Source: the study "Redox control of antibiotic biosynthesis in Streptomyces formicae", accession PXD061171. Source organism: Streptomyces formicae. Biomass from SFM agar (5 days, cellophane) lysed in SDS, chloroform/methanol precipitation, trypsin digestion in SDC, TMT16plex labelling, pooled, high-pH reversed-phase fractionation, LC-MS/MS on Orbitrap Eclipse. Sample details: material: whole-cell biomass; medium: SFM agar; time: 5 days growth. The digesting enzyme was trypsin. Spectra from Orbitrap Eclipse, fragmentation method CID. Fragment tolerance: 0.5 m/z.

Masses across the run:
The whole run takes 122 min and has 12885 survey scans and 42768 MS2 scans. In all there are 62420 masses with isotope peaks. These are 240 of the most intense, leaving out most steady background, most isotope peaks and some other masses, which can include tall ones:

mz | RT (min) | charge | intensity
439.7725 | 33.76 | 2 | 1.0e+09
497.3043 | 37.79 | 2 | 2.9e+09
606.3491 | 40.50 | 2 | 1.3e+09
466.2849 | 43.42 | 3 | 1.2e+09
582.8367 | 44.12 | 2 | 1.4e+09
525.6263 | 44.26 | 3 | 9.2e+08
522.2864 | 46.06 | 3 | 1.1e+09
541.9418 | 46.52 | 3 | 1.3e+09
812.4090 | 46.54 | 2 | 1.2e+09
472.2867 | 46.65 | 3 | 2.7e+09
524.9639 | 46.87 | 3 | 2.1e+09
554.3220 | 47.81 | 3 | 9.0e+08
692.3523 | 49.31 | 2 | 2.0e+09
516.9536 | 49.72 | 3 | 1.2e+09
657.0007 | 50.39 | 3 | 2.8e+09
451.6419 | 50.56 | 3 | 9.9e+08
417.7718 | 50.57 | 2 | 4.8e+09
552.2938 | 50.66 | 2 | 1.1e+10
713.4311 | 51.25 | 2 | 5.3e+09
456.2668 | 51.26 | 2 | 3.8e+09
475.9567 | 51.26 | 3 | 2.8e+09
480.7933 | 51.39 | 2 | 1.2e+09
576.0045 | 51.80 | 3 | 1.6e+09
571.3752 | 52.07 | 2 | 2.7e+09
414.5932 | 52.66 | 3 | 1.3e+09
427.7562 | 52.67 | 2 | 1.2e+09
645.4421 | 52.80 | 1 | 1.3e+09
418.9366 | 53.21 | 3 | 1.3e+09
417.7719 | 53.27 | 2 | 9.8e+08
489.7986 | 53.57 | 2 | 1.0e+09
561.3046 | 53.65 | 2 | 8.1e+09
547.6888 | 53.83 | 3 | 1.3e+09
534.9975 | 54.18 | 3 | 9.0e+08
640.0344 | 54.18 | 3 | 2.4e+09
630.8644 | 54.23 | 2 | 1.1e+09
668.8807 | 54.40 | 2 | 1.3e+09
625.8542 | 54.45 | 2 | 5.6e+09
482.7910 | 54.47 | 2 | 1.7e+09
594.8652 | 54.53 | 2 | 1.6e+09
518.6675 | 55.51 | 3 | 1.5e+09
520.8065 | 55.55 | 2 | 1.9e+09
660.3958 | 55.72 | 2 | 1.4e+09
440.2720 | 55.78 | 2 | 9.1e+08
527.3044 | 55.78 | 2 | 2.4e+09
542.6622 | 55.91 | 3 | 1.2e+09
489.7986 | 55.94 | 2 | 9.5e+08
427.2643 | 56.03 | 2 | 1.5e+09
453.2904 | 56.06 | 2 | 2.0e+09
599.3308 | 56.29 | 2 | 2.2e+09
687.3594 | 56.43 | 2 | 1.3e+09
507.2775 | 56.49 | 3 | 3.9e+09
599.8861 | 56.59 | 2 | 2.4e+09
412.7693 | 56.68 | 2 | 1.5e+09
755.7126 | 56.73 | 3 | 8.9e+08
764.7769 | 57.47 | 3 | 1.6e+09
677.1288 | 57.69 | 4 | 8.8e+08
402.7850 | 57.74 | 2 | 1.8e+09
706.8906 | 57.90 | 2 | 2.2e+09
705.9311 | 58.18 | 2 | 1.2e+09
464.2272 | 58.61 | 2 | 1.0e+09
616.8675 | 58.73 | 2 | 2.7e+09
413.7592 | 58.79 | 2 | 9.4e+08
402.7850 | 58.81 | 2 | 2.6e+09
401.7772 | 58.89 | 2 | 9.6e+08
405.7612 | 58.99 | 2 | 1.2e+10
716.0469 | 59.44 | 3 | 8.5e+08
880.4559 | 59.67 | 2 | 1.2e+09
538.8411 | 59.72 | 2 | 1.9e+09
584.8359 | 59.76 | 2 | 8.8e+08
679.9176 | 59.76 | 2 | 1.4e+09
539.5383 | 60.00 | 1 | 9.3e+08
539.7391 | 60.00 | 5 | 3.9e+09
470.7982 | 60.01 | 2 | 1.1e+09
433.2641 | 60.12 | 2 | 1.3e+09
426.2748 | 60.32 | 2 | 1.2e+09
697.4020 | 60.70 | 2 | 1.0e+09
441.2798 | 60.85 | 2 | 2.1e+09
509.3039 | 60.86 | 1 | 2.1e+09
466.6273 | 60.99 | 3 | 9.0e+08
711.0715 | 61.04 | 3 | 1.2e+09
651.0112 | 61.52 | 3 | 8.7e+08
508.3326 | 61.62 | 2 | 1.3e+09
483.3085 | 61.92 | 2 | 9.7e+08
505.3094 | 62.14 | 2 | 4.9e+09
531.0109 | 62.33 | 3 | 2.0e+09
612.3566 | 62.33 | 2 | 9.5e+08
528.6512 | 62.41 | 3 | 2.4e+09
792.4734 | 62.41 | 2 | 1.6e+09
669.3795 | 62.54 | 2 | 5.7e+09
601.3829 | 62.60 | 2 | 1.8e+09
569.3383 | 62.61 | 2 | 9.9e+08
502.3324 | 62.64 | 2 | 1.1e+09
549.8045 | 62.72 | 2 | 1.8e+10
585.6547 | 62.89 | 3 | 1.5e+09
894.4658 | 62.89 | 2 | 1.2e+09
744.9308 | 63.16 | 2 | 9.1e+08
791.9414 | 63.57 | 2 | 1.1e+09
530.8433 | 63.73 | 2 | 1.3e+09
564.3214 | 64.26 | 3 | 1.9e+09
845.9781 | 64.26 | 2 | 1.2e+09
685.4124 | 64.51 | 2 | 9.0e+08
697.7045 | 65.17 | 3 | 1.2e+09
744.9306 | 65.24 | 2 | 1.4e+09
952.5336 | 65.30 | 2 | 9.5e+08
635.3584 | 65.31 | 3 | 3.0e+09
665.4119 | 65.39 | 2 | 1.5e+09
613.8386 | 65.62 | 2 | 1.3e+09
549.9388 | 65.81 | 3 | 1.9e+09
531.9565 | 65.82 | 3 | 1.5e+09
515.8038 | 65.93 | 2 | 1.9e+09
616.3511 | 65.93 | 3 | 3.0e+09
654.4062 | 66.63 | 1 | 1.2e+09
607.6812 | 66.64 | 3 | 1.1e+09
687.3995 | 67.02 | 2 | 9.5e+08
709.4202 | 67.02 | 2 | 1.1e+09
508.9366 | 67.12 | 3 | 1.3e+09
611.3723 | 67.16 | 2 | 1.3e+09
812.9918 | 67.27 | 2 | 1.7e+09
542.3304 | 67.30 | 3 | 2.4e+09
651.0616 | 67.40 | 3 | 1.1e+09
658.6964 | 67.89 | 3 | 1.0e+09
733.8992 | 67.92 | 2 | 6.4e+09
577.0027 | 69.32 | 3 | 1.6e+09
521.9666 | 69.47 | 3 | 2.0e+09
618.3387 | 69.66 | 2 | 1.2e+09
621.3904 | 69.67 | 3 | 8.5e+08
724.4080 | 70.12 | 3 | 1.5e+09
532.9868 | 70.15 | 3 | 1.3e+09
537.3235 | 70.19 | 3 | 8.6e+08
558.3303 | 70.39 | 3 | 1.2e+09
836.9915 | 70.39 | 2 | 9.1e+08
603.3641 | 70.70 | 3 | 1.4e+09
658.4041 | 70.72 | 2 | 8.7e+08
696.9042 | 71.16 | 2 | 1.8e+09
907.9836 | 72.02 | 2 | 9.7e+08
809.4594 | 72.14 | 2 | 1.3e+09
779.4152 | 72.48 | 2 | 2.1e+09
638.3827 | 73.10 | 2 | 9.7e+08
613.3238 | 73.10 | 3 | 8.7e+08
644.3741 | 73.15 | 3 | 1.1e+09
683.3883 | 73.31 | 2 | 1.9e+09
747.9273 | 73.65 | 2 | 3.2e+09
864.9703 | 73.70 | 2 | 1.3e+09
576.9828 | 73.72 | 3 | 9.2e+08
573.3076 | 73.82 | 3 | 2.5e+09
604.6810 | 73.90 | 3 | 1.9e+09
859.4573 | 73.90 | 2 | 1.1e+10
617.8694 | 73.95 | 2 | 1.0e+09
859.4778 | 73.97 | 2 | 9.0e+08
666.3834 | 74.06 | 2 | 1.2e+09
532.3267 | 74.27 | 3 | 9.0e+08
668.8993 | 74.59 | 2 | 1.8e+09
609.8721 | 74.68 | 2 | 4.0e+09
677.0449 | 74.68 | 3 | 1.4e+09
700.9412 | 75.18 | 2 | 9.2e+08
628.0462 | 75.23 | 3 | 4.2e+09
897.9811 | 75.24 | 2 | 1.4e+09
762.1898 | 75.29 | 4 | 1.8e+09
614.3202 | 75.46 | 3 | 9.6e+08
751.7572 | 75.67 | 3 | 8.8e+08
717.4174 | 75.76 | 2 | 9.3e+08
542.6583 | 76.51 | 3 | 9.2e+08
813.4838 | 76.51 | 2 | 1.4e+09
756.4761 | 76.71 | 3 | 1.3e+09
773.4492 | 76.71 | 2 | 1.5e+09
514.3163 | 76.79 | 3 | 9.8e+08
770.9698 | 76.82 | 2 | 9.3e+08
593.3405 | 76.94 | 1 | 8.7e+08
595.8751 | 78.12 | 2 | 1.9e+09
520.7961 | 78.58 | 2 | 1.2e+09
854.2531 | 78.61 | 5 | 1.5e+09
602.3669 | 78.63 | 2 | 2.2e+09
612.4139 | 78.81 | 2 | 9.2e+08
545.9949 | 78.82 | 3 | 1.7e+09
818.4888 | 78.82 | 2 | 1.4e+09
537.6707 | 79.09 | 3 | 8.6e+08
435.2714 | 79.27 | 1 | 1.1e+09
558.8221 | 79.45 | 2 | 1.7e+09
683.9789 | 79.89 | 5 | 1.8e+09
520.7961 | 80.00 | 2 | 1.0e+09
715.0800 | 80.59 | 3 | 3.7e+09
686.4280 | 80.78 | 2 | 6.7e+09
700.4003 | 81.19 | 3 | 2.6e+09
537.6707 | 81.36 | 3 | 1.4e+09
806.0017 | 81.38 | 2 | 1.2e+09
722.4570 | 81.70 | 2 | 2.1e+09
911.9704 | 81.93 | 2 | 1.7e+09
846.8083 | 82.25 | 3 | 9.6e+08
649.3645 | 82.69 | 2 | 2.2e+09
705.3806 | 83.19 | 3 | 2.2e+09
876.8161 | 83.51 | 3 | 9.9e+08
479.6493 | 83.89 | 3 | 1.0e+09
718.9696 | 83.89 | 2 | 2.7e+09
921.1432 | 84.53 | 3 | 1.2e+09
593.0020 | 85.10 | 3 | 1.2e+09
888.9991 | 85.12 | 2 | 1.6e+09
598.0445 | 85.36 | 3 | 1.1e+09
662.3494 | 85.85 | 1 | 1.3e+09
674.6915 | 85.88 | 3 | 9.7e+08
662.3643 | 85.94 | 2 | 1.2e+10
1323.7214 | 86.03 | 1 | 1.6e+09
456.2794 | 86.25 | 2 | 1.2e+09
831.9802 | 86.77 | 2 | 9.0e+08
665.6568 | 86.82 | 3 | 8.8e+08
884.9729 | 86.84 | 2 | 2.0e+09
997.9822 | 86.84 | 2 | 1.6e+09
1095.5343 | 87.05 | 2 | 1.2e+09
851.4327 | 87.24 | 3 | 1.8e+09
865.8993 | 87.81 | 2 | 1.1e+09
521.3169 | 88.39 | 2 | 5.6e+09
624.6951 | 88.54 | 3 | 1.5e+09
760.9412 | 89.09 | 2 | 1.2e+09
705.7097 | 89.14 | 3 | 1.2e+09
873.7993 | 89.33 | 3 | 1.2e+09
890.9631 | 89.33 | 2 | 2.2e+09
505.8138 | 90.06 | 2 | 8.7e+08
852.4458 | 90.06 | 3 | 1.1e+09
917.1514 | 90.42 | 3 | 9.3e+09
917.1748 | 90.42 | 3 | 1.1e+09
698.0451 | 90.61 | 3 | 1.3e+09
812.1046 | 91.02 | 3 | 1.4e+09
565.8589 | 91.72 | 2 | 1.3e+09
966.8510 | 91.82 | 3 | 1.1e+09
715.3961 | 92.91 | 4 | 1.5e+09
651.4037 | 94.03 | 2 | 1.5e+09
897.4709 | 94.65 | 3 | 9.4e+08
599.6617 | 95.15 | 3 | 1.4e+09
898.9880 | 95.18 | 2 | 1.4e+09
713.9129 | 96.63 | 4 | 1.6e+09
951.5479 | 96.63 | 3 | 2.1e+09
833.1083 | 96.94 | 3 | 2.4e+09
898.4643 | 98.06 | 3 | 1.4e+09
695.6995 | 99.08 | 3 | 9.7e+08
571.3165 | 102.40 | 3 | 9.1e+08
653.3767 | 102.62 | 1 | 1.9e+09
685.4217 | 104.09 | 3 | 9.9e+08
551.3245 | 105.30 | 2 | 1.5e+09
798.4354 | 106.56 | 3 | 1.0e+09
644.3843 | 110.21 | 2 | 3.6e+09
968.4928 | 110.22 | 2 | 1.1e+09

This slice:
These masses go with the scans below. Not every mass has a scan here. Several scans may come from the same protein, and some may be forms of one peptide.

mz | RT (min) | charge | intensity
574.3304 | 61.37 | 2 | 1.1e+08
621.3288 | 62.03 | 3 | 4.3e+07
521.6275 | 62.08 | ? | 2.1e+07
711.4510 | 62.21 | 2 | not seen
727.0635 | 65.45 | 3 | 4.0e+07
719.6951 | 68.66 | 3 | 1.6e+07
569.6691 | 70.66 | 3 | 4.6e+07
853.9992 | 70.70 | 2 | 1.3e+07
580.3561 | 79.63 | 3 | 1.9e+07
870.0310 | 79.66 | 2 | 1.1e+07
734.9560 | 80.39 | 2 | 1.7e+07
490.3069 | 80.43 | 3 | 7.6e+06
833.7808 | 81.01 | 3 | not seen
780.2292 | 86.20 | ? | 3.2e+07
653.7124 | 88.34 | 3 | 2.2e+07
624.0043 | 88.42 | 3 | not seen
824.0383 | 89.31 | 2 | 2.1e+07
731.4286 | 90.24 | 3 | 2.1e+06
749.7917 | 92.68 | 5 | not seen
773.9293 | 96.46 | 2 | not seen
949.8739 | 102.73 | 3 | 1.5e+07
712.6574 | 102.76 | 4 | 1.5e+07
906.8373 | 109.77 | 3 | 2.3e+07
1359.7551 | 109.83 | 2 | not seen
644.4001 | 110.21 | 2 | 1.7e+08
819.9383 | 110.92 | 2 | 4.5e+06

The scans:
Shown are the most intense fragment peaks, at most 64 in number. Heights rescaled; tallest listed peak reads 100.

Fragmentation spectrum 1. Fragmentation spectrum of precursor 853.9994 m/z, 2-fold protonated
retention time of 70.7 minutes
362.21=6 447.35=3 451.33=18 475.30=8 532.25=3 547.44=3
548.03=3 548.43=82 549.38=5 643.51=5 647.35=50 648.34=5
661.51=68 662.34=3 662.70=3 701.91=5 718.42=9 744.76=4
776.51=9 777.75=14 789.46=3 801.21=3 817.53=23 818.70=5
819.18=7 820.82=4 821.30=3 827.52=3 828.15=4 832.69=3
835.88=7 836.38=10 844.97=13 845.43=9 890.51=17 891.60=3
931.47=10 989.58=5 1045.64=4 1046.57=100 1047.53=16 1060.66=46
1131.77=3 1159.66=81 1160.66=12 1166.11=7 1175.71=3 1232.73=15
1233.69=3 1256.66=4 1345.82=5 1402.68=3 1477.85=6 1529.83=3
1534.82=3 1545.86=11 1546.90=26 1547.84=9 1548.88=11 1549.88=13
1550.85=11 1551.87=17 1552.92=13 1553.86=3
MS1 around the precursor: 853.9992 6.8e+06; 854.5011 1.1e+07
Explained peaks:
  451.33 y1 +K[+304.2071]
  548.43 y2 +P
  661.51 y3 +L
  776.51 y4 +D
  890.51 y5 +N
  989.58 y6 +V
  1060.66 y7 +A
  1175.71 y8 +N[+0.9840]
  1232.73 y9 +G
  1345.82 y10 +I
  362.21 b1 +[+304.2071]-G
  475.30 b2 +I
  532.25 b3 +G
  647.35 b4 +N[+0.9840]
  718.42 b5 +A
  817.53 b6 +V
  931.47 b7 +N
  1046.57 b8 +D
  1159.66 b9 +L
  1256.66 b10 +P
  643.51 y3-H2O
  447.35 a2
  789.46 a6
  844.97 precursor-H2O(2+)
  549.38 y2 M+1
  648.34 b4 M+1
  662.34 y3 M+1
  818.70 b6 M+1
  891.60 y5 M+1
  1047.53 b8 M+1
  1160.66 b9 M+1
  1233.69 y9 M+1
Sequence: [+304.2071]-GIGN[+0.9840]AVNDLPK[+304.2071] (99%)
Source protein: Iron(III) dicitrate transport system, periplasmic iron-binding protein FecB (KY5_3421, A0A291Q9R6)

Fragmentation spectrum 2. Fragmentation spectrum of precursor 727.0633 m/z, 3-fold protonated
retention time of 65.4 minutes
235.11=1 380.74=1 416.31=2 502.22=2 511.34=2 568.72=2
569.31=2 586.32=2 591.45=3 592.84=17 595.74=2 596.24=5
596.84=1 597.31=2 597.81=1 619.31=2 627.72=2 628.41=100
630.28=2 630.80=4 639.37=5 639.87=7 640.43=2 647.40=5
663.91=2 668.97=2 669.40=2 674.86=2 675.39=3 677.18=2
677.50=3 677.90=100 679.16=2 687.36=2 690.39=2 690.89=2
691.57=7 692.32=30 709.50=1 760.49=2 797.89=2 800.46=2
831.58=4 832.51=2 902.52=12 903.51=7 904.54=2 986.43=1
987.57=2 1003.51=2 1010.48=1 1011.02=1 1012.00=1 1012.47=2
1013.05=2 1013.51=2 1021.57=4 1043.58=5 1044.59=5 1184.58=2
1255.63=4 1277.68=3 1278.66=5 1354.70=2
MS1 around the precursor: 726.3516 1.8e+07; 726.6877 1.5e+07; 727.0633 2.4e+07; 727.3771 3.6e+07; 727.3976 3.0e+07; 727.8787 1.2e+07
Explained peaks:
  687.36 y7
  800.46 y8 +L
  1043.58 y11 +GGE
  1277.68 y13 +PH
  639.37 y13(2+)
  647.40 b4
  760.49 b5 +L
  831.58 b6 +A
  902.52 b7 +A
  690.39 b12(2+)
  832.51 b6 M+1
  903.51 b7 M+1
Sequence: [+304.2071]-DGGLLAAPHGGELTGPASVR (90%)
Source protein: Adenosine deaminase (KY5_4776c, A0A291QE90)

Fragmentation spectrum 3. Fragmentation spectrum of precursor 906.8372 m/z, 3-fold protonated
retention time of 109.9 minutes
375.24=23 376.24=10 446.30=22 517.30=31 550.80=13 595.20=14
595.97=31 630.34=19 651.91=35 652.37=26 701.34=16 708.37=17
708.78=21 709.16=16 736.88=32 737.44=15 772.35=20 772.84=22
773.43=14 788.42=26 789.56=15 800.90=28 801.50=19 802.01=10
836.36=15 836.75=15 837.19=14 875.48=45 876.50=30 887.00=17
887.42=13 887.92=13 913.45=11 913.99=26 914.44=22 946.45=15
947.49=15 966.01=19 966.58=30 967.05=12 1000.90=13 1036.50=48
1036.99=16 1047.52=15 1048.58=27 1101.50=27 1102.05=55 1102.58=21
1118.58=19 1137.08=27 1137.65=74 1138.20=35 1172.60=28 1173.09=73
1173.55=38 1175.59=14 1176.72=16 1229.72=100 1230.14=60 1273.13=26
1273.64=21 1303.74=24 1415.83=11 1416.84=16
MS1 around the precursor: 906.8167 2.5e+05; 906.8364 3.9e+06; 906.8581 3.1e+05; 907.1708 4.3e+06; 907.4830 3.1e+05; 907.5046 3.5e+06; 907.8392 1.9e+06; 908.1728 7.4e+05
Explained peaks:
  375.24 y3 +LSR
  446.30 y4 +A
  517.30 y5 +A
  630.34 y6 +L
  701.34 y7 +A
  788.42 y8 +S
  875.48 y9 +S
  946.45 y10 +A
  1175.59 y13 +GAT
  1303.74 y15 +GA
  652.37 y15(2+)
  1416.84 y16 +L
  1415.83 b11
  772.84 b13(2+) +GA
  887.00 b16(2+) +GAT
  966.01 b18(2+) +AS
  1102.05 b21(2+) +SAL
  1137.08 b22(2+) +A
  1173.09 b23(2+) +A
  1273.13 b25(2+) +LS
  913.45 b17-H2O(2+)
  800.90 y18(2+) or b14(2+)
  836.36 y19(2+) or b15(2+)
  1047.52 y11 or b7
  1118.58 y12 or b8
  789.56 y8 M+1
  876.50 y9 M+1
Sequence: [+304.2071]-GIEQVESAAILGAGATASSALAALSR (99%)
Source protein: Shikimate 5-dehydrogenase I alpha (KY5_1280c, A0A291Q464)

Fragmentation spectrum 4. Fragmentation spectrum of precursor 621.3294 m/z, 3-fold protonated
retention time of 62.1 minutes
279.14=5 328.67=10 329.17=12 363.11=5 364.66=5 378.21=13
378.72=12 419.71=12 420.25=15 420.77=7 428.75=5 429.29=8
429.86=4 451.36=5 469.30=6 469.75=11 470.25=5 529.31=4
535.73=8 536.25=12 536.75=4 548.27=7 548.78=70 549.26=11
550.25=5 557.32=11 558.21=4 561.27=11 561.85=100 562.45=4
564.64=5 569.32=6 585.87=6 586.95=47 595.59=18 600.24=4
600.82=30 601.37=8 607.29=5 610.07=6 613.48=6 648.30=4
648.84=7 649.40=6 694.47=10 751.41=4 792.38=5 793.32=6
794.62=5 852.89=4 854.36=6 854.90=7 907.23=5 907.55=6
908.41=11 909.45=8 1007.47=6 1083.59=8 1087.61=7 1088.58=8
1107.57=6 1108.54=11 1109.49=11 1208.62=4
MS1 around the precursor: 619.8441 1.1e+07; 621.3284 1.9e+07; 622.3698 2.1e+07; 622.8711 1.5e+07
Explained peaks:
  363.11 y3 +STR
  549.26 y4 +W
  648.30 y5 +V
  792.38 y7 +GS
  907.55 y8 +D
  1107.57 y10 +TV
  420.25 b1 +[+304.2071]-N[+0.9840]
  557.32 b2 +H
  329.17 b3(2+) +V
  378.21 b4(2+) +V
  428.75 b5(2+) +T
  536.25 b7(2+) +VD
  1109.49 b8-H2O
  529.31 a2
  550.25 y4 M+1
  558.21 b2 M+1
Sequence: [+304.2071]-N[+0.9840]HVVTVDGSVWSTR (99%)
Source protein: Iron(III) dicitrate transport system, periplasmic iron-binding protein FecB (KY5_3421, A0A291Q9R6)

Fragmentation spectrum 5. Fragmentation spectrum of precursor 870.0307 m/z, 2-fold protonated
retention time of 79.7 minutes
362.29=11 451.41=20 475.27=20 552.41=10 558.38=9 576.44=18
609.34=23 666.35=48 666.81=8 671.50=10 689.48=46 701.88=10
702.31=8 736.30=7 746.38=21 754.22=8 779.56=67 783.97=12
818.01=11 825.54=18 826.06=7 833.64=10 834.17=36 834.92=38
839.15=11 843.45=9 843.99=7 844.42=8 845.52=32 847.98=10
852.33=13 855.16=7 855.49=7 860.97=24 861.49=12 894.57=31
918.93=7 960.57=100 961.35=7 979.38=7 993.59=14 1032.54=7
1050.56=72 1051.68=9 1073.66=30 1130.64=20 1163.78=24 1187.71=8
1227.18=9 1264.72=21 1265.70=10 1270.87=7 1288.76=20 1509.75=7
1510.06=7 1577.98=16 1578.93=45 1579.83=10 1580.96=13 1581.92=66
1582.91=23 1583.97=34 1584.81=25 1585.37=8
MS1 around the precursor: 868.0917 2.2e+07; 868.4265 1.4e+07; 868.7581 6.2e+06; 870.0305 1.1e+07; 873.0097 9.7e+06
Explained peaks:
  451.41 y1 +K[+304.2071]
  552.41 y2 +T
  609.34 y3 +G
  666.35 y4 +G
  779.56 y5 +I
  894.57 y6 +D
  993.59 y7 +V
  1050.56 y8 +G
  1163.78 y9 +I
  1264.72 y10 +T
  362.29 b1 +[+304.2071]-G
  475.27 b2 +L
  576.44 b3 +T
  689.48 b4 +I
  746.38 b5 +G
  845.52 b6 +V
  960.57 b7 +D
  1073.66 b8 +I
  1130.64 b9 +G
  1187.71 b10 +G
  1288.76 b11 +T
  1032.54 y8-H2O
  558.38 b3-H2O
  671.50 b4-H2O
  1270.87 b11-H2O
  860.97 precursor-H2O(2+)
  1051.68 y8 M+1
  1265.70 y10 M+1
Sequence: [+304.2071]-GLTIGVDIGGTK[+304.2071] (99%)
Source protein: Glucokinase (KY5_2111c, A0A291Q5Y2)

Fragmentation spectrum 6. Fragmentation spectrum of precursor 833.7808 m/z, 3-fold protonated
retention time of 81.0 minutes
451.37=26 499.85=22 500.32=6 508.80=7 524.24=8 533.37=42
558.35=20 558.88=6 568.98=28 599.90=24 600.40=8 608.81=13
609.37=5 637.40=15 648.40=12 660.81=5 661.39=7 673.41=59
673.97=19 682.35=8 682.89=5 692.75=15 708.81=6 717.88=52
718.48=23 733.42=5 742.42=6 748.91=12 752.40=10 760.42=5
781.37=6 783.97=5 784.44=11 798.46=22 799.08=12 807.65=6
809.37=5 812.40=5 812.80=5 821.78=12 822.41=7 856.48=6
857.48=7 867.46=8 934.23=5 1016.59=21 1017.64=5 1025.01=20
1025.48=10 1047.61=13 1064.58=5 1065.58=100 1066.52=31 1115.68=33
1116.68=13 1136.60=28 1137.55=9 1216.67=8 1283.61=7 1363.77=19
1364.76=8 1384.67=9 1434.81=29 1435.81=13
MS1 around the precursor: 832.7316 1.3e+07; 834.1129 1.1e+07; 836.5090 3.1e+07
Explained peaks:
  451.37 y1 +K[+304.2071]
  637.40 y2 +W
  752.40 y3 +D
  867.46 y4 +D
  1065.58 y6 +PT
  533.37 y6(2+)
  1136.60 y7 +A
  568.98 y7(2+)
  1283.61 y8 +M[+15.9949]
  1384.67 y9 +T
  692.75 y9(2+)
  742.42 y10(2+) +V
  648.40 b3 +[+304.2071]-EIT
  1016.59 b7
  1115.68 b8 +V
  558.35 b8(2+)
  1216.67 b9 +T
  608.81 b9(2+)
  1363.77 b10 +M[+15.9949]
  682.35 b10(2+)
  1434.81 b11 +A
  717.88 b11(2+)
  1025.48 b16(2+)
  1047.61 y6-H2O
  733.42 y10-H2O(2+)
  798.46 b5-H2O
  599.90 b9-H2O(2+)
  673.41 b10-H2O(2+)
  1017.64 b7 M+1
  1066.52 y6 M+1
  1116.68 b8 M+1
  1137.55 y7 M+1
  1364.76 b10 M+1
  1435.81 b11 M+1
Sequence: [+304.2071]-EITPATVVTM[+15.9949]APTDDWK[+304.2071] (99%)
Source protein: Iron(III) dicitrate transport system, periplasmic iron-binding protein FecB (KY5_3421, A0A291Q9R6)

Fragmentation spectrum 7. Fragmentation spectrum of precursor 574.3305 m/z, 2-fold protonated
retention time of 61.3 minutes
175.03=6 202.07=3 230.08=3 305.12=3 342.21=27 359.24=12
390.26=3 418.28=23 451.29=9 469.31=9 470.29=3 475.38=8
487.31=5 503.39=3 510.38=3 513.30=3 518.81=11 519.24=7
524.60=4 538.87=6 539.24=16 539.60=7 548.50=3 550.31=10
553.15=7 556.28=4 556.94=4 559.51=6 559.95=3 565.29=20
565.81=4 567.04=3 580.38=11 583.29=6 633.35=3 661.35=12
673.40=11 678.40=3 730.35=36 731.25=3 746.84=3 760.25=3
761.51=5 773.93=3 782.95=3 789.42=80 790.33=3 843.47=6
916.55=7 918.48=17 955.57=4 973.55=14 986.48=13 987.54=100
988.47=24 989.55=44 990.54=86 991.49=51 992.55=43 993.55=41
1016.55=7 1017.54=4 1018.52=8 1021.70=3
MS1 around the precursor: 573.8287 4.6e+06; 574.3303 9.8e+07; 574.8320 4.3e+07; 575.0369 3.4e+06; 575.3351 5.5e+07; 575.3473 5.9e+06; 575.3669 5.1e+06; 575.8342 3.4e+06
Explained peaks:
  175.03 y1 +R
  359.24 y3 +PS
  487.31 y4 +Q
  673.40 y5 +W
  730.35 y6 +G
  418.28 b1 +[+304.2071]-L
  475.38 b2 +G
  661.35 b3 +W
  789.42 b4 +Q
  973.55 b6 +PS
  342.21 y3-NH3
  469.31 y4-H2O
  955.57 b6-H2O
  390.26 a1
  633.35 a3
  761.51 a4
  565.29 precursor-H2O(2+)
  731.25 y6 M+1
  790.33 b4 M+1
Sequence: [+304.2071]-LGWQPSR (98%)
Source protein: UDP-glucose 4-epimerase (KY5_3340c, A0A291Q9W8)

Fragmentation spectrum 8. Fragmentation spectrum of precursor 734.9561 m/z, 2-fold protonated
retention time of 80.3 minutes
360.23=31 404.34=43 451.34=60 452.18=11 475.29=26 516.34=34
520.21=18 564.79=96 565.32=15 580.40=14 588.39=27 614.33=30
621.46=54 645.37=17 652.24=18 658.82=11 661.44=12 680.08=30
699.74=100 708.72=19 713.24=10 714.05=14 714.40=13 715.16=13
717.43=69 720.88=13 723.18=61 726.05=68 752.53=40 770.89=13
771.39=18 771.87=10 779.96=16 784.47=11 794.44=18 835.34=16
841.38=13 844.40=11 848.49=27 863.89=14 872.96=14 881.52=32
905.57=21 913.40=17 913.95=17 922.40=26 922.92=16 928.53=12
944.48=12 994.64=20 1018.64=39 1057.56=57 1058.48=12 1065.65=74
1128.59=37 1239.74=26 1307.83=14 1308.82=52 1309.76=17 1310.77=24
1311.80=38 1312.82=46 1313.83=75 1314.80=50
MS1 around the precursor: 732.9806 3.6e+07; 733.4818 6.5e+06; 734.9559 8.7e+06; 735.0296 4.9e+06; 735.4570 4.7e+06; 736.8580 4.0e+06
Explained peaks:
  451.34 y1 +K[+304.2071]
  621.46 y3 +GL
  752.53 y4 +M
  881.52 y5 +E
  994.64 y6 +L
  1065.65 y7 +A
  404.34 b1 +[+304.2071]-V
  475.29 b2 +A
  588.39 b3 +L
  717.43 b4 +E
  848.49 b5 +M
  905.57 b6 +G
  1018.64 b7 +L
  726.05 precursor-H2O(2+)
  452.18 y1 M+1
Sequence: [+304.2071]-VALEMGLK[+304.2071] (99%)
Source protein: Iron(III) dicitrate transport system, periplasmic iron-binding protein FecB (KY5_3421, A0A291Q9R6)

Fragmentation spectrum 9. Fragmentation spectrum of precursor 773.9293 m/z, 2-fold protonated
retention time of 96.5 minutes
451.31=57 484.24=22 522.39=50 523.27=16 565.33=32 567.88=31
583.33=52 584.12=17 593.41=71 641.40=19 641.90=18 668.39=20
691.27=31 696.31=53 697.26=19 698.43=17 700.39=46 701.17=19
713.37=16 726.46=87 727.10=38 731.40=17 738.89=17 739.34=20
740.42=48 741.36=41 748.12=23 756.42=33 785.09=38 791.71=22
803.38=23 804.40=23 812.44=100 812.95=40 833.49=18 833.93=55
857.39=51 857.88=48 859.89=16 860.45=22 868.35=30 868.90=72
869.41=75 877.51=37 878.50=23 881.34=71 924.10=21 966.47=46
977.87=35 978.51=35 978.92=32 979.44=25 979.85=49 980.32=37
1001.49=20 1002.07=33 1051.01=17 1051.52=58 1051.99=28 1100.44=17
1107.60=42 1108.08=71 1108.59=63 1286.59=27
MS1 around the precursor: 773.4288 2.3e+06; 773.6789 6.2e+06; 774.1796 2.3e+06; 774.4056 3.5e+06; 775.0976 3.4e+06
Explained peaks: no ion series assigned
Sequence: none found

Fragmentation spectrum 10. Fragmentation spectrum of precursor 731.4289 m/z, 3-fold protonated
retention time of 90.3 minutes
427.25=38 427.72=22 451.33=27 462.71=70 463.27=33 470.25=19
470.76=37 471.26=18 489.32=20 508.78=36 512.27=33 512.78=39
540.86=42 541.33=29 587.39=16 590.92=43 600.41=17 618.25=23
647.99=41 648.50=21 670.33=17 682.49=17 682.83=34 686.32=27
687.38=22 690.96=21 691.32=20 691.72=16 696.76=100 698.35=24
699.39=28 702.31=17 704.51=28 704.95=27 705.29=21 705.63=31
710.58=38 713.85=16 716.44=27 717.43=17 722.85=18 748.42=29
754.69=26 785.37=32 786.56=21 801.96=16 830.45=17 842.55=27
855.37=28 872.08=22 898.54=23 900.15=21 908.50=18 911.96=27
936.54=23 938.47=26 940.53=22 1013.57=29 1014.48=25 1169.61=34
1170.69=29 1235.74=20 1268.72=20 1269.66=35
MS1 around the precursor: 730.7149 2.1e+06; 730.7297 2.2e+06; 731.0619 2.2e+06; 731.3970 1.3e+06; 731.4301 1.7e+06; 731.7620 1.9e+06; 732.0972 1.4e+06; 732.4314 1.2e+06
Explained peaks:
  698.35 y6
  785.37 y7 +S
  898.54 y8 +I
  1013.57 y9 +D
  1169.61 y11 +GV
  1268.72 y12 +V
  670.33 y13(2+) +A
  489.32 b2 +[+304.2071]-LA
  716.44 b5 +GLG
  427.25 b6(2+) +H
  462.71 b7(2+) +A
  512.78 b8(2+) +V
  540.86 b9(2+) +G
  647.99 b11(2+) +VD
  704.51 b12(2+) +I
  786.56 y7 M+1
  1170.69 y11 M+1
Sequence: [+304.2071]-LAGLGHAVGVDISAPLLER (99%)
Source protein: Methyltransferase (KY5_6758c, A0A291QJU3)

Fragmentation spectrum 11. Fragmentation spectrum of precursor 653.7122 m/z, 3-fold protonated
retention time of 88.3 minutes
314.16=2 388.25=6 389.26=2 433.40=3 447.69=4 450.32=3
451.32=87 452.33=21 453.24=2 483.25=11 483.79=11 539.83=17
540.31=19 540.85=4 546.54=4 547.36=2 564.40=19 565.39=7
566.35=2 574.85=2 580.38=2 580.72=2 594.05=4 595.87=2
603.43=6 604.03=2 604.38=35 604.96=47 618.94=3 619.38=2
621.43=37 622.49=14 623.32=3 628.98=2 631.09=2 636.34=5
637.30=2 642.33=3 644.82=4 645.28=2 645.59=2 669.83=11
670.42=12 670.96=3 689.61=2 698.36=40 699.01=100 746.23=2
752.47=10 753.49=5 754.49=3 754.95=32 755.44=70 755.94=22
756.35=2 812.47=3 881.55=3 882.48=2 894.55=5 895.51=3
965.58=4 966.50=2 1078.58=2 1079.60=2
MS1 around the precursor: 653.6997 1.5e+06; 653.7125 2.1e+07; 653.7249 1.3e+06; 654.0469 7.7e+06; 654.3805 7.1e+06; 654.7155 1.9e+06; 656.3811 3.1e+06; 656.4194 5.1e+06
Relative to scan 8, this peptide measures about 490.22 Da heavier. The peaks in common include scan 8's y1, y3, y4 and y5. Moved by the same mass: scan 8's b1 to 894.55 (b6 here), b2 to 965.58 (b7 here), b3 to 1078.58 (b8 here).
Explained peaks:
  451.32 y1 +K[+304.2071]
  564.40 y2 +L
  621.43 y3 +G
  752.47 y4 +M
  881.55 y5 +E
  580.38 b2 +[+304.2071]-QF
  894.55 b6
  965.58 b7 +A
  483.25 b7(2+)
  1078.58 b8 +L
  540.31 b8(2+)
  604.38 b9(2+) +E
  669.83 b10(2+) +M
  698.36 b11(2+) +G
  754.95 b12(2+) +L
  603.43 y3-H2O
  452.33 y1 M+1
  565.39 y2 M+1
  622.49 y3 M+1
  753.49 y4 M+1
  882.48 y5 M+1
  895.51 b6 M+1
  966.50 b7 M+1
Sequence: [+304.2071]-QFASGVALEMGLK[+304.2071] (99%)
Source protein: Iron(III) dicitrate transport system, periplasmic iron-binding protein FecB (KY5_3421, A0A291Q9R6)

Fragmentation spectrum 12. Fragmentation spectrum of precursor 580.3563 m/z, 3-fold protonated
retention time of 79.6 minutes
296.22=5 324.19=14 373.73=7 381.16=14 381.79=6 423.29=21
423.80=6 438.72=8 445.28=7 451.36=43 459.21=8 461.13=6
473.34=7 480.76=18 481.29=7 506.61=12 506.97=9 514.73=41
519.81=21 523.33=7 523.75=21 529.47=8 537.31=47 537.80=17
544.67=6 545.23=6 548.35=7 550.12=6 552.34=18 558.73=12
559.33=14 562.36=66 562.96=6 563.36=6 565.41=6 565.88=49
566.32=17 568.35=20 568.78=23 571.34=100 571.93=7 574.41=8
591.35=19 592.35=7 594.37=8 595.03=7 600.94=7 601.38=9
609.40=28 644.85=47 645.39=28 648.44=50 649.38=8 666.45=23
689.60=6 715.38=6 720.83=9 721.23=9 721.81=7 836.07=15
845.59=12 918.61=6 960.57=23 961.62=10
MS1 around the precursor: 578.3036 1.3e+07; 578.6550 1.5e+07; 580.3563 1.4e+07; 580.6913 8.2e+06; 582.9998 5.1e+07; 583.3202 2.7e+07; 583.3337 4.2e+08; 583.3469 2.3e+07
Same neutral mass as scan 5, in a different charge state and at about the same time. Shared peaks include scan 5's b6, b7, y1, y2, y3 and y4.
Explained peaks:
  451.36 y1 +K[+304.2071]
  552.34 y2 +T
  609.40 y3 +G
  666.45 y4 +G
  845.59 b6
  423.29 b6(2+)
  960.57 b7 +D
  480.76 b7(2+)
  537.31 b8(2+) +I
  565.88 b9(2+) +G
  594.37 b10(2+) +G
  644.85 b11(2+) +T
  591.35 y3-H2O
  648.44 y4-H2O
  438.72 y6-H2O(2+)
  548.35 a3
  961.62 b7 M+1
Sequence: [+304.2071]-GLTIGVDIGGTK[+304.2071] (99%)
Source protein: Glucokinase (KY5_2111c, A0A291Q5Y2)

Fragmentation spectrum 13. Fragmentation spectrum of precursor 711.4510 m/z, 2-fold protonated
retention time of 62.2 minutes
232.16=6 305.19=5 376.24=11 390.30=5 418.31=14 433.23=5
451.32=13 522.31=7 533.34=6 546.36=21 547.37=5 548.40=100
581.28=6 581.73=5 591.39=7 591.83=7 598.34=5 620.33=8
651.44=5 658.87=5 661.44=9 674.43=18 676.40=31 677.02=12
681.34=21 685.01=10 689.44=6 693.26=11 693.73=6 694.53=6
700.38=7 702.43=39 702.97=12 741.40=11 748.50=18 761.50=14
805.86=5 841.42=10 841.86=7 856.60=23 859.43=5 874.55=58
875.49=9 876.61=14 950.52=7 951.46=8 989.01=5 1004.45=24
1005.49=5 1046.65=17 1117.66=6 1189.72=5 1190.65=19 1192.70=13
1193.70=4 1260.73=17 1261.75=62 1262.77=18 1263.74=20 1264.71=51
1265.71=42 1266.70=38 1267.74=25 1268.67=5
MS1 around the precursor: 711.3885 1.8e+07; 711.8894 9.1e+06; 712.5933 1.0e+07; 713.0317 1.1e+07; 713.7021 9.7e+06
Explained peaks:
  451.32 y1 +K[+304.2071]
  548.40 y2 +P
  661.44 y3 +L
  748.50 y4 +S
  876.61 y5 +Q
  1046.65 y7 +GI
  376.24 b1 +[+304.2071]-A
  546.36 b3 +GI
  674.43 b4 +Q
  761.50 b5 +S
  874.55 b6 +L
  856.60 b6-H2O
  702.43 precursor-H2O(2+)
  547.37 b3 M+1
  875.49 b6 M+1
Sequence: [+304.2071]-AGIQSLPK[+304.2071] (99%)
Source protein: Glutamate permease (KY5_5907c, A0A291QHK8)

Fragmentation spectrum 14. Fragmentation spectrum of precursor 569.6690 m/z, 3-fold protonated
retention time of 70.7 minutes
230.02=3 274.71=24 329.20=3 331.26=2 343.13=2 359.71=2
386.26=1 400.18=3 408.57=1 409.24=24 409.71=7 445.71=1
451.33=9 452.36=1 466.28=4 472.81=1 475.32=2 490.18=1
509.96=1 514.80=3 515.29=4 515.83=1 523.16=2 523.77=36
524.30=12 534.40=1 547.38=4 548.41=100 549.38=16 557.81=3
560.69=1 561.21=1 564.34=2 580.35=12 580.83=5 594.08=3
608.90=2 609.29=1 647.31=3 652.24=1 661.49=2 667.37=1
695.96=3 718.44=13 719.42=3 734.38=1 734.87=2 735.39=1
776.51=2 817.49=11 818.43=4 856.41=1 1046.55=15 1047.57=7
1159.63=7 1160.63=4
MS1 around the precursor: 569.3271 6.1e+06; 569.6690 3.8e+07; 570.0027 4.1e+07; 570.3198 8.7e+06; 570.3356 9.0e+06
The same neutral mass as scan 1, in a different charge state and at about the same time. Recurring here: scan 1's b2, b4, b5, b6, b8, b9, y1 and y2.
Explained peaks:
  451.33 y1 +K[+304.2071]
  548.41 y2 +P
  274.71 y2(2+)
  475.32 b2 +[+304.2071]-GI
  647.31 b4 +GN[+0.9840]
  718.44 b5 +A
  817.49 b6 +V
  409.24 b6(2+)
  466.28 b7(2+) +N
  1046.55 b8 +D
  523.77 b8(2+)
  1159.63 b9 +L
  580.35 b9(2+)
  400.18 b6-H2O(2+)
  514.80 b8-H2O(2+)
  452.36 y1 M+1
  549.38 y2 M+1
  719.42 b5 M+1
  818.43 b6 M+1
  1047.57 b8 M+1
  1160.63 b9 M+1
Sequence: [+304.2071]-GIGN[+0.9840]AVNDLPK[+304.2071] (95%)
Source protein: Iron(III) dicitrate transport system, periplasmic iron-binding protein FecB (KY5_3421, A0A291Q9R6)

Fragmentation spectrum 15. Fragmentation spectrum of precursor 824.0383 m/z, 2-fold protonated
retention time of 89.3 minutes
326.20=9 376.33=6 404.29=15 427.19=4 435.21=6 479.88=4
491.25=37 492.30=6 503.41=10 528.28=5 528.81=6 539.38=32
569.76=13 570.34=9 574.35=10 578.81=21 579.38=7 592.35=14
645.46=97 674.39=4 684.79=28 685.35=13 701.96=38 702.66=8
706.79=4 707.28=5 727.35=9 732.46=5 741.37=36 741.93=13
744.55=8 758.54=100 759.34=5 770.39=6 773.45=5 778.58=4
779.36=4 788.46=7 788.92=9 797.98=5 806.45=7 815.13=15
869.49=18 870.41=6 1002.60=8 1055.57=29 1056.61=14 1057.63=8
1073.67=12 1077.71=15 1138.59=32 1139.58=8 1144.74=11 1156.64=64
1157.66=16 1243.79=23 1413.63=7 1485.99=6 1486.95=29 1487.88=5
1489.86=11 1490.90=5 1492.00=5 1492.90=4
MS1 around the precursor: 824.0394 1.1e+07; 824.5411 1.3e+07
Explained peaks:
  570.34 y5
  1002.60 y6 +K[+304.2071]
  1073.67 y7 +A
  1144.74 y8 +A
  1243.79 y9 +V
  404.29 b1 +[+304.2071]-V
  503.41 b2 +V
  574.35 b3 +A
  645.46 b4 +A
  1077.71 b5 +K[+304.2071]
  539.38 b5(2+)
  701.96 b8(2+) +PDL
  758.54 b9(2+) +I
  376.33 a1
  815.13 precursor-H2O(2+)
Sequence: [+304.2071]-VVAAK[+304.2071]PDLIL (99%)
Source protein: Iron(III) dicitrate transport system, periplasmic iron-binding protein FecB (KY5_3421, A0A291Q9R6)

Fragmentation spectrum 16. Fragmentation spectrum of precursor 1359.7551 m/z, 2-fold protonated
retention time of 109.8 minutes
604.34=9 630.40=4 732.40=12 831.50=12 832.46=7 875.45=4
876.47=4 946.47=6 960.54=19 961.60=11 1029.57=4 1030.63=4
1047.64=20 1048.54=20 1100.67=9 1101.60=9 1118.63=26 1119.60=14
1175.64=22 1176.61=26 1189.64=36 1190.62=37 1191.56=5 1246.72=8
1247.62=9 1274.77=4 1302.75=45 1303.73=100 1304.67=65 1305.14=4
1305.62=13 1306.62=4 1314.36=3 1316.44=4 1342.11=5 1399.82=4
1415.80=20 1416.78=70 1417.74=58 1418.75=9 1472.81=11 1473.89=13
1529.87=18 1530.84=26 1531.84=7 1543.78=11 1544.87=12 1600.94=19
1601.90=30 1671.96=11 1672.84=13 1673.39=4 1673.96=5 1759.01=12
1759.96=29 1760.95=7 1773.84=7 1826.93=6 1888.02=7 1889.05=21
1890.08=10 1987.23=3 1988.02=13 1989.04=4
The same neutral mass as scan 3, in a different charge state and at about the same time. The peaks in common include that scan's b11, y6, y9, y10, y13, y15 and y16.
Explained peaks:
  630.40 y6
  875.45 y9 +SSA
  946.47 y10 +A
  1175.64 y13 +GAT
  1246.72 y14 +A
  1303.73 y15 +G
  1416.78 y16 +L
  1529.87 y17 +I
  1759.01 y20 +SAA
  1888.02 y21 +E
  1987.23 y22 +V
  604.34 b3 +[+304.2071]-GIE
  732.40 b4 +Q
  831.50 b5 +V
  960.54 b6 +E
  1189.64 b9 +SAA
  1302.75 b10 +I
  1415.80 b11 +L
  1472.81 b12 +G
  1543.78 b13 +A
  1399.82 y16-NH3
  1826.93 b17-NH3
  1274.77 a10
  1047.64 y11 or b7
  1100.67 y12-H2O or b8-H2O
  1101.60 b8-NH3 or y12-NH3
  1118.63 b8 or y12
  1600.94 y18 or b14
  1671.96 y19 or b15
  832.46 b5 M+1
  961.60 b6 M+1
  1304.67 y15 M+1
  1417.74 y16 M+1
  1544.87 b13 M+1
Sequence: [+304.2071]-GIEQVESAAILGAGATASSALAALSR (99%)
Source protein: Shikimate 5-dehydrogenase I alpha (KY5_1280c, A0A291Q464)

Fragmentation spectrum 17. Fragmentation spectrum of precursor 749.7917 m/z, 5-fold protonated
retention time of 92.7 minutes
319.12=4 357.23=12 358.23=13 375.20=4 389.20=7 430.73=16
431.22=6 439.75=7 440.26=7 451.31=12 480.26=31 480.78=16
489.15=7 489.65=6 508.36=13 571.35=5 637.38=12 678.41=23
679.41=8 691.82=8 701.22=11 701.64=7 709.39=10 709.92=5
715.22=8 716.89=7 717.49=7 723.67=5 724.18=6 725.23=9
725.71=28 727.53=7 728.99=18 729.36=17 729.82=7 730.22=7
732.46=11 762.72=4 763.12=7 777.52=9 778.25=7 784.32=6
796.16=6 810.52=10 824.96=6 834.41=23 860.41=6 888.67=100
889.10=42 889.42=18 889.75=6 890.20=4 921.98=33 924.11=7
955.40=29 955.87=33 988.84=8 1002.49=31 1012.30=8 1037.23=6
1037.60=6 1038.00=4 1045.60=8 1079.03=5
Explained peaks: no ion series assigned
Sequence: none found

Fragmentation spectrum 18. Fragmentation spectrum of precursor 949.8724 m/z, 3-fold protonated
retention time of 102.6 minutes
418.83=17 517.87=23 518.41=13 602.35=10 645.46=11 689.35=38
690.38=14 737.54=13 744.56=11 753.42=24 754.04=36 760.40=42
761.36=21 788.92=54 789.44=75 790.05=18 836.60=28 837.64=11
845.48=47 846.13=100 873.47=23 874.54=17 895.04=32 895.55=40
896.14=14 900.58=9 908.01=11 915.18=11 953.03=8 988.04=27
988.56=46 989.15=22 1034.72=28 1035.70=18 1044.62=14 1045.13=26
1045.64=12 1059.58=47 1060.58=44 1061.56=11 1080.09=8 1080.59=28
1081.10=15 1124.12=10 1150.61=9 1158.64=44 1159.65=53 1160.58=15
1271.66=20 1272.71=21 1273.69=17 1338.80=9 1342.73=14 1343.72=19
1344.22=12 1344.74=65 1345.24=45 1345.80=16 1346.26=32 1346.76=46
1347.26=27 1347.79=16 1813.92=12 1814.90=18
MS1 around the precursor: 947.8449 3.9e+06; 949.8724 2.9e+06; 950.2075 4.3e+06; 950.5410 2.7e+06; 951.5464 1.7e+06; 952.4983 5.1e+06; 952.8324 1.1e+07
Explained peaks:
  602.35 y6
  689.35 y7 +S
  760.40 y8 +A
  873.47 y9 +I
  1059.58 y11 +DA
  1158.64 y12 +V
  1271.66 y13 +I
  1342.73 y14 +A
  1813.92 y19
  737.54 b1 +[+304.2071]-K[+304.2071]
  836.60 b2 +V
  418.83 b2(2+)
  1034.72 b4 +PT
  517.87 b4(2+)
  645.46 b7(2+) +PGT
  753.42 b9(2+) +SE
  789.44 b10(2+) +A
  845.48 b11(2+) +I
  895.04 b12(2+) +V
  953.03 b13(2+) +D
  988.56 b14(2+) +A
  1044.62 b15(2+) +I
  1080.59 b16(2+) +A
  1124.12 b17(2+) +S
  1159.65 b18(2+) +A
  690.38 y7 M+1
  761.36 y8 M+1
  837.64 b2 M+1
  874.54 y9 M+1
  1035.70 b4 M+1
Sequence: [+304.2071]-K[+304.2071]VPTPGTSEAIVDAIASAVEGAR (98%)
Source protein: Glucokinase (KY5_2111c, A0A291Q5Y2)

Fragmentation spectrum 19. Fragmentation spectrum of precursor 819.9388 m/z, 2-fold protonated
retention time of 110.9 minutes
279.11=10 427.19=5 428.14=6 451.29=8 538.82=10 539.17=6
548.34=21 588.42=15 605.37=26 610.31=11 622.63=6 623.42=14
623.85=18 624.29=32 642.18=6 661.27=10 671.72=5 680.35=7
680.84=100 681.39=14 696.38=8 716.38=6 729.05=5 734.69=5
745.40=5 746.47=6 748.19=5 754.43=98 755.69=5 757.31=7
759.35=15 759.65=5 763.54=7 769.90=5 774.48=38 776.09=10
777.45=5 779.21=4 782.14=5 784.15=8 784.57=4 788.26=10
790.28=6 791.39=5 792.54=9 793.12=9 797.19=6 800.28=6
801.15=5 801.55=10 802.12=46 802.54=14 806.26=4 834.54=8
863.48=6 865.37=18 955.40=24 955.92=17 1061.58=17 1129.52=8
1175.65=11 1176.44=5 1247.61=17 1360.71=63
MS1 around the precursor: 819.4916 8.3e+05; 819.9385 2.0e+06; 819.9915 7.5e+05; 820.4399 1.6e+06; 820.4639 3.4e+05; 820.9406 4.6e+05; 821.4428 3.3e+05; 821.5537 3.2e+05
Explained peaks:
  279.11 y2 +FL
  865.37 y7
  661.27 b3 +[+304.2071]-INE
  774.48 b4 +I
  1061.58 b7 +DGD
  1247.61 b8 +W
  1360.71 b9 +L
  757.31 b4-NH3
  746.47 a4
Sequence: [+304.2071]-INEIDGDWLFL (80%)
Source protein: Iron(III) dicitrate transport system, periplasmic iron-binding protein FecB (KY5_3421, A0A291Q9R6), if the peptide is right

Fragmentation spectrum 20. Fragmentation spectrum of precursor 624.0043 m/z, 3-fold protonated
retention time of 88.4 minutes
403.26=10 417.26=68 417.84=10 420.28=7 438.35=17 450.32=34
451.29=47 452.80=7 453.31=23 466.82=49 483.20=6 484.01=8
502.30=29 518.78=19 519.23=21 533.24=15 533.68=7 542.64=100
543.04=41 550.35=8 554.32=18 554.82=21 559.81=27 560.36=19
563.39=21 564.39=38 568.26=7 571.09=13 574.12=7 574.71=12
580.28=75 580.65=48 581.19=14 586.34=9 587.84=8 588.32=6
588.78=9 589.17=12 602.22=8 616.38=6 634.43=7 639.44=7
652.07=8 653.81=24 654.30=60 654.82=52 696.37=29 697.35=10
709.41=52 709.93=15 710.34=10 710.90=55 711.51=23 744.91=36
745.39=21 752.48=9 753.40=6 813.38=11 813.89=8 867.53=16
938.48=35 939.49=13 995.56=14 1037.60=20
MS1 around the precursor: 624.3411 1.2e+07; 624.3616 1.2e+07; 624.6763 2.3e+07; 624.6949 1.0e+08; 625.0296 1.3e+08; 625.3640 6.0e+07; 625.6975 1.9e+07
Explained peaks:
  453.31 y4
  568.26 y5 +D
  639.44 y6 +A
  752.48 y7 +L
  867.53 y8 +D
  938.48 y9 +A
  1037.60 y10 +V
  519.23 y10(2+)
  587.84 y11(2+) +H
  420.28 b1 +[+304.2071]-D
  696.37 b3 +YI
  417.26 b4(2+) +H
  466.82 b5(2+) +V
  502.30 b6(2+) +A
  559.81 b7(2+) +D
  616.38 b8(2+) +L
  652.07 b9(2+) +A
  709.41 b10(2+) +D
  744.91 b11(2+) +A
  813.38 b12(2+) +H
  542.64 b12(3+)
  580.65 b13(3+) +L
  550.35 y5-H2O
  697.35 b3 M+1
  753.40 y7 M+1
  939.49 y9 M+1
Sequence: [+304.2071]-DYIHVADLADAHLL (99%)
Source protein: UDP-glucose 4-epimerase (KY5_3340c, A0A291Q9W8)

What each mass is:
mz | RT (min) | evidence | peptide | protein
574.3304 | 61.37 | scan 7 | [+304.2071]-LGWQPSR | UDP-glucose 4-epimerase (A0A291Q9W8)
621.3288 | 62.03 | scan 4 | [+304.2071]-N[+0.9840]HVVTVDGSVWSTR | Iron(III) dicitrate transport system, periplasmic iron-binding protein FecB (A0A291Q9R6)
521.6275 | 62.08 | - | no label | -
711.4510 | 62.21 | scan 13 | [+304.2071]-AGIQSLPK[+304.2071] | Glutamate permease (A0A291QHK8)
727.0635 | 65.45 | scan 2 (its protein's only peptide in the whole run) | [+304.2071]-DGGLLAAPHGGELTGPASVR | Adenosine deaminase (A0A291QE90) (rests on one peptide)
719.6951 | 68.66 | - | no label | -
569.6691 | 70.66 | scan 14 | [+304.2071]-GIGN[+0.9840]AVNDLPK[+304.2071] | Iron(III) dicitrate transport system, periplasmic iron-binding protein FecB (A0A291Q9R6)
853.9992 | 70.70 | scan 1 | [+304.2071]-GIGN[+0.9840]AVNDLPK[+304.2071] | Iron(III) dicitrate transport system, periplasmic iron-binding protein FecB (A0A291Q9R6)
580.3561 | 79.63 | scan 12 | [+304.2071]-GLTIGVDIGGTK[+304.2071] | Glucokinase (A0A291Q5Y2)
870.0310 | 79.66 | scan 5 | [+304.2071]-GLTIGVDIGGTK[+304.2071] | Glucokinase (A0A291Q5Y2)
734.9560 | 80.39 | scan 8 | [+304.2071]-VALEMGLK[+304.2071] | Iron(III) dicitrate transport system, periplasmic iron-binding protein FecB (A0A291Q9R6)
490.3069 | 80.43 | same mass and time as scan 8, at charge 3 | [+304.2071]-VALEMGLK[+304.2071] | Iron(III) dicitrate transport system, periplasmic iron-binding protein FecB (A0A291Q9R6)
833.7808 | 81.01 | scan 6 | [+304.2071]-EITPATVVTM[+15.9949]APTDDWK[+304.2071] | Iron(III) dicitrate transport system, periplasmic iron-binding protein FecB (A0A291Q9R6)
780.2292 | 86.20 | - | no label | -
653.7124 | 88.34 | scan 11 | [+304.2071]-QFASGVALEMGLK[+304.2071] | Iron(III) dicitrate transport system, periplasmic iron-binding protein FecB (A0A291Q9R6)
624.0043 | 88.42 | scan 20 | [+304.2071]-DYIHVADLADAHLL | UDP-glucose 4-epimerase (A0A291Q9W8)
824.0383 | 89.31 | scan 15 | [+304.2071]-VVAAK[+304.2071]PDLIL | Iron(III) dicitrate transport system, periplasmic iron-binding protein FecB (A0A291Q9R6)
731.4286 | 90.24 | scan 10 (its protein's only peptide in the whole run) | [+304.2071]-LAGLGHAVGVDISAPLLER | Methyltransferase (A0A291QJU3) (rests on one peptide)
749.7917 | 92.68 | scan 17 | no label | -
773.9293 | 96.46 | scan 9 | no label | -
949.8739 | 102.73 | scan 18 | [+304.2071]-K[+304.2071]VPTPGTSEAIVDAIASAVEGAR | Glucokinase (A0A291Q5Y2)
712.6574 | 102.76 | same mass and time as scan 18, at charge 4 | [+304.2071]-K[+304.2071]VPTPGTSEAIVDAIASAVEGAR | Glucokinase (A0A291Q5Y2)
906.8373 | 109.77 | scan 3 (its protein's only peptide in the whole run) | [+304.2071]-GIEQVESAAILGAGATASSALAALSR | Shikimate 5-dehydrogenase I alpha (A0A291Q464) (rests on one peptide)
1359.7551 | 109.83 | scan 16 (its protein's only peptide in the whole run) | [+304.2071]-GIEQVESAAILGAGATASSALAALSR | Shikimate 5-dehydrogenase I alpha (A0A291Q464) (rests on one peptide)
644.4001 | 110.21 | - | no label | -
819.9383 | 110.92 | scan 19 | [+304.2071]-INEIDGDWLFL (uncertain) | Iron(III) dicitrate transport system, periplasmic iron-binding protein FecB (A0A291Q9R6), if the peptide is right

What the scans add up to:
- Scans 1, 4, 6, 8, 11, 14 and 15: 6 peptides of Iron(III) dicitrate transport system, periplasmic iron-binding protein FecB (KY5_3421, A0A291Q9R6). These scans cover residues 128-137, 152-168, 173-183, 227-239 and 299-312 of its 331 residues. Scan 19 may belong here too.
- Scans 5, 12 and 18: 2 peptides of Glucokinase (KY5_2111c, A0A291Q5Y2). These scans cover residues 2-13 and 30-52 of its 317 residues.
- Scans 7 and 20: 2 peptides of UDP-glucose 4-epimerase (KY5_3340c, A0A291Q9W8). These scans cover residues 218-231 and 295-301 of its 319 residues.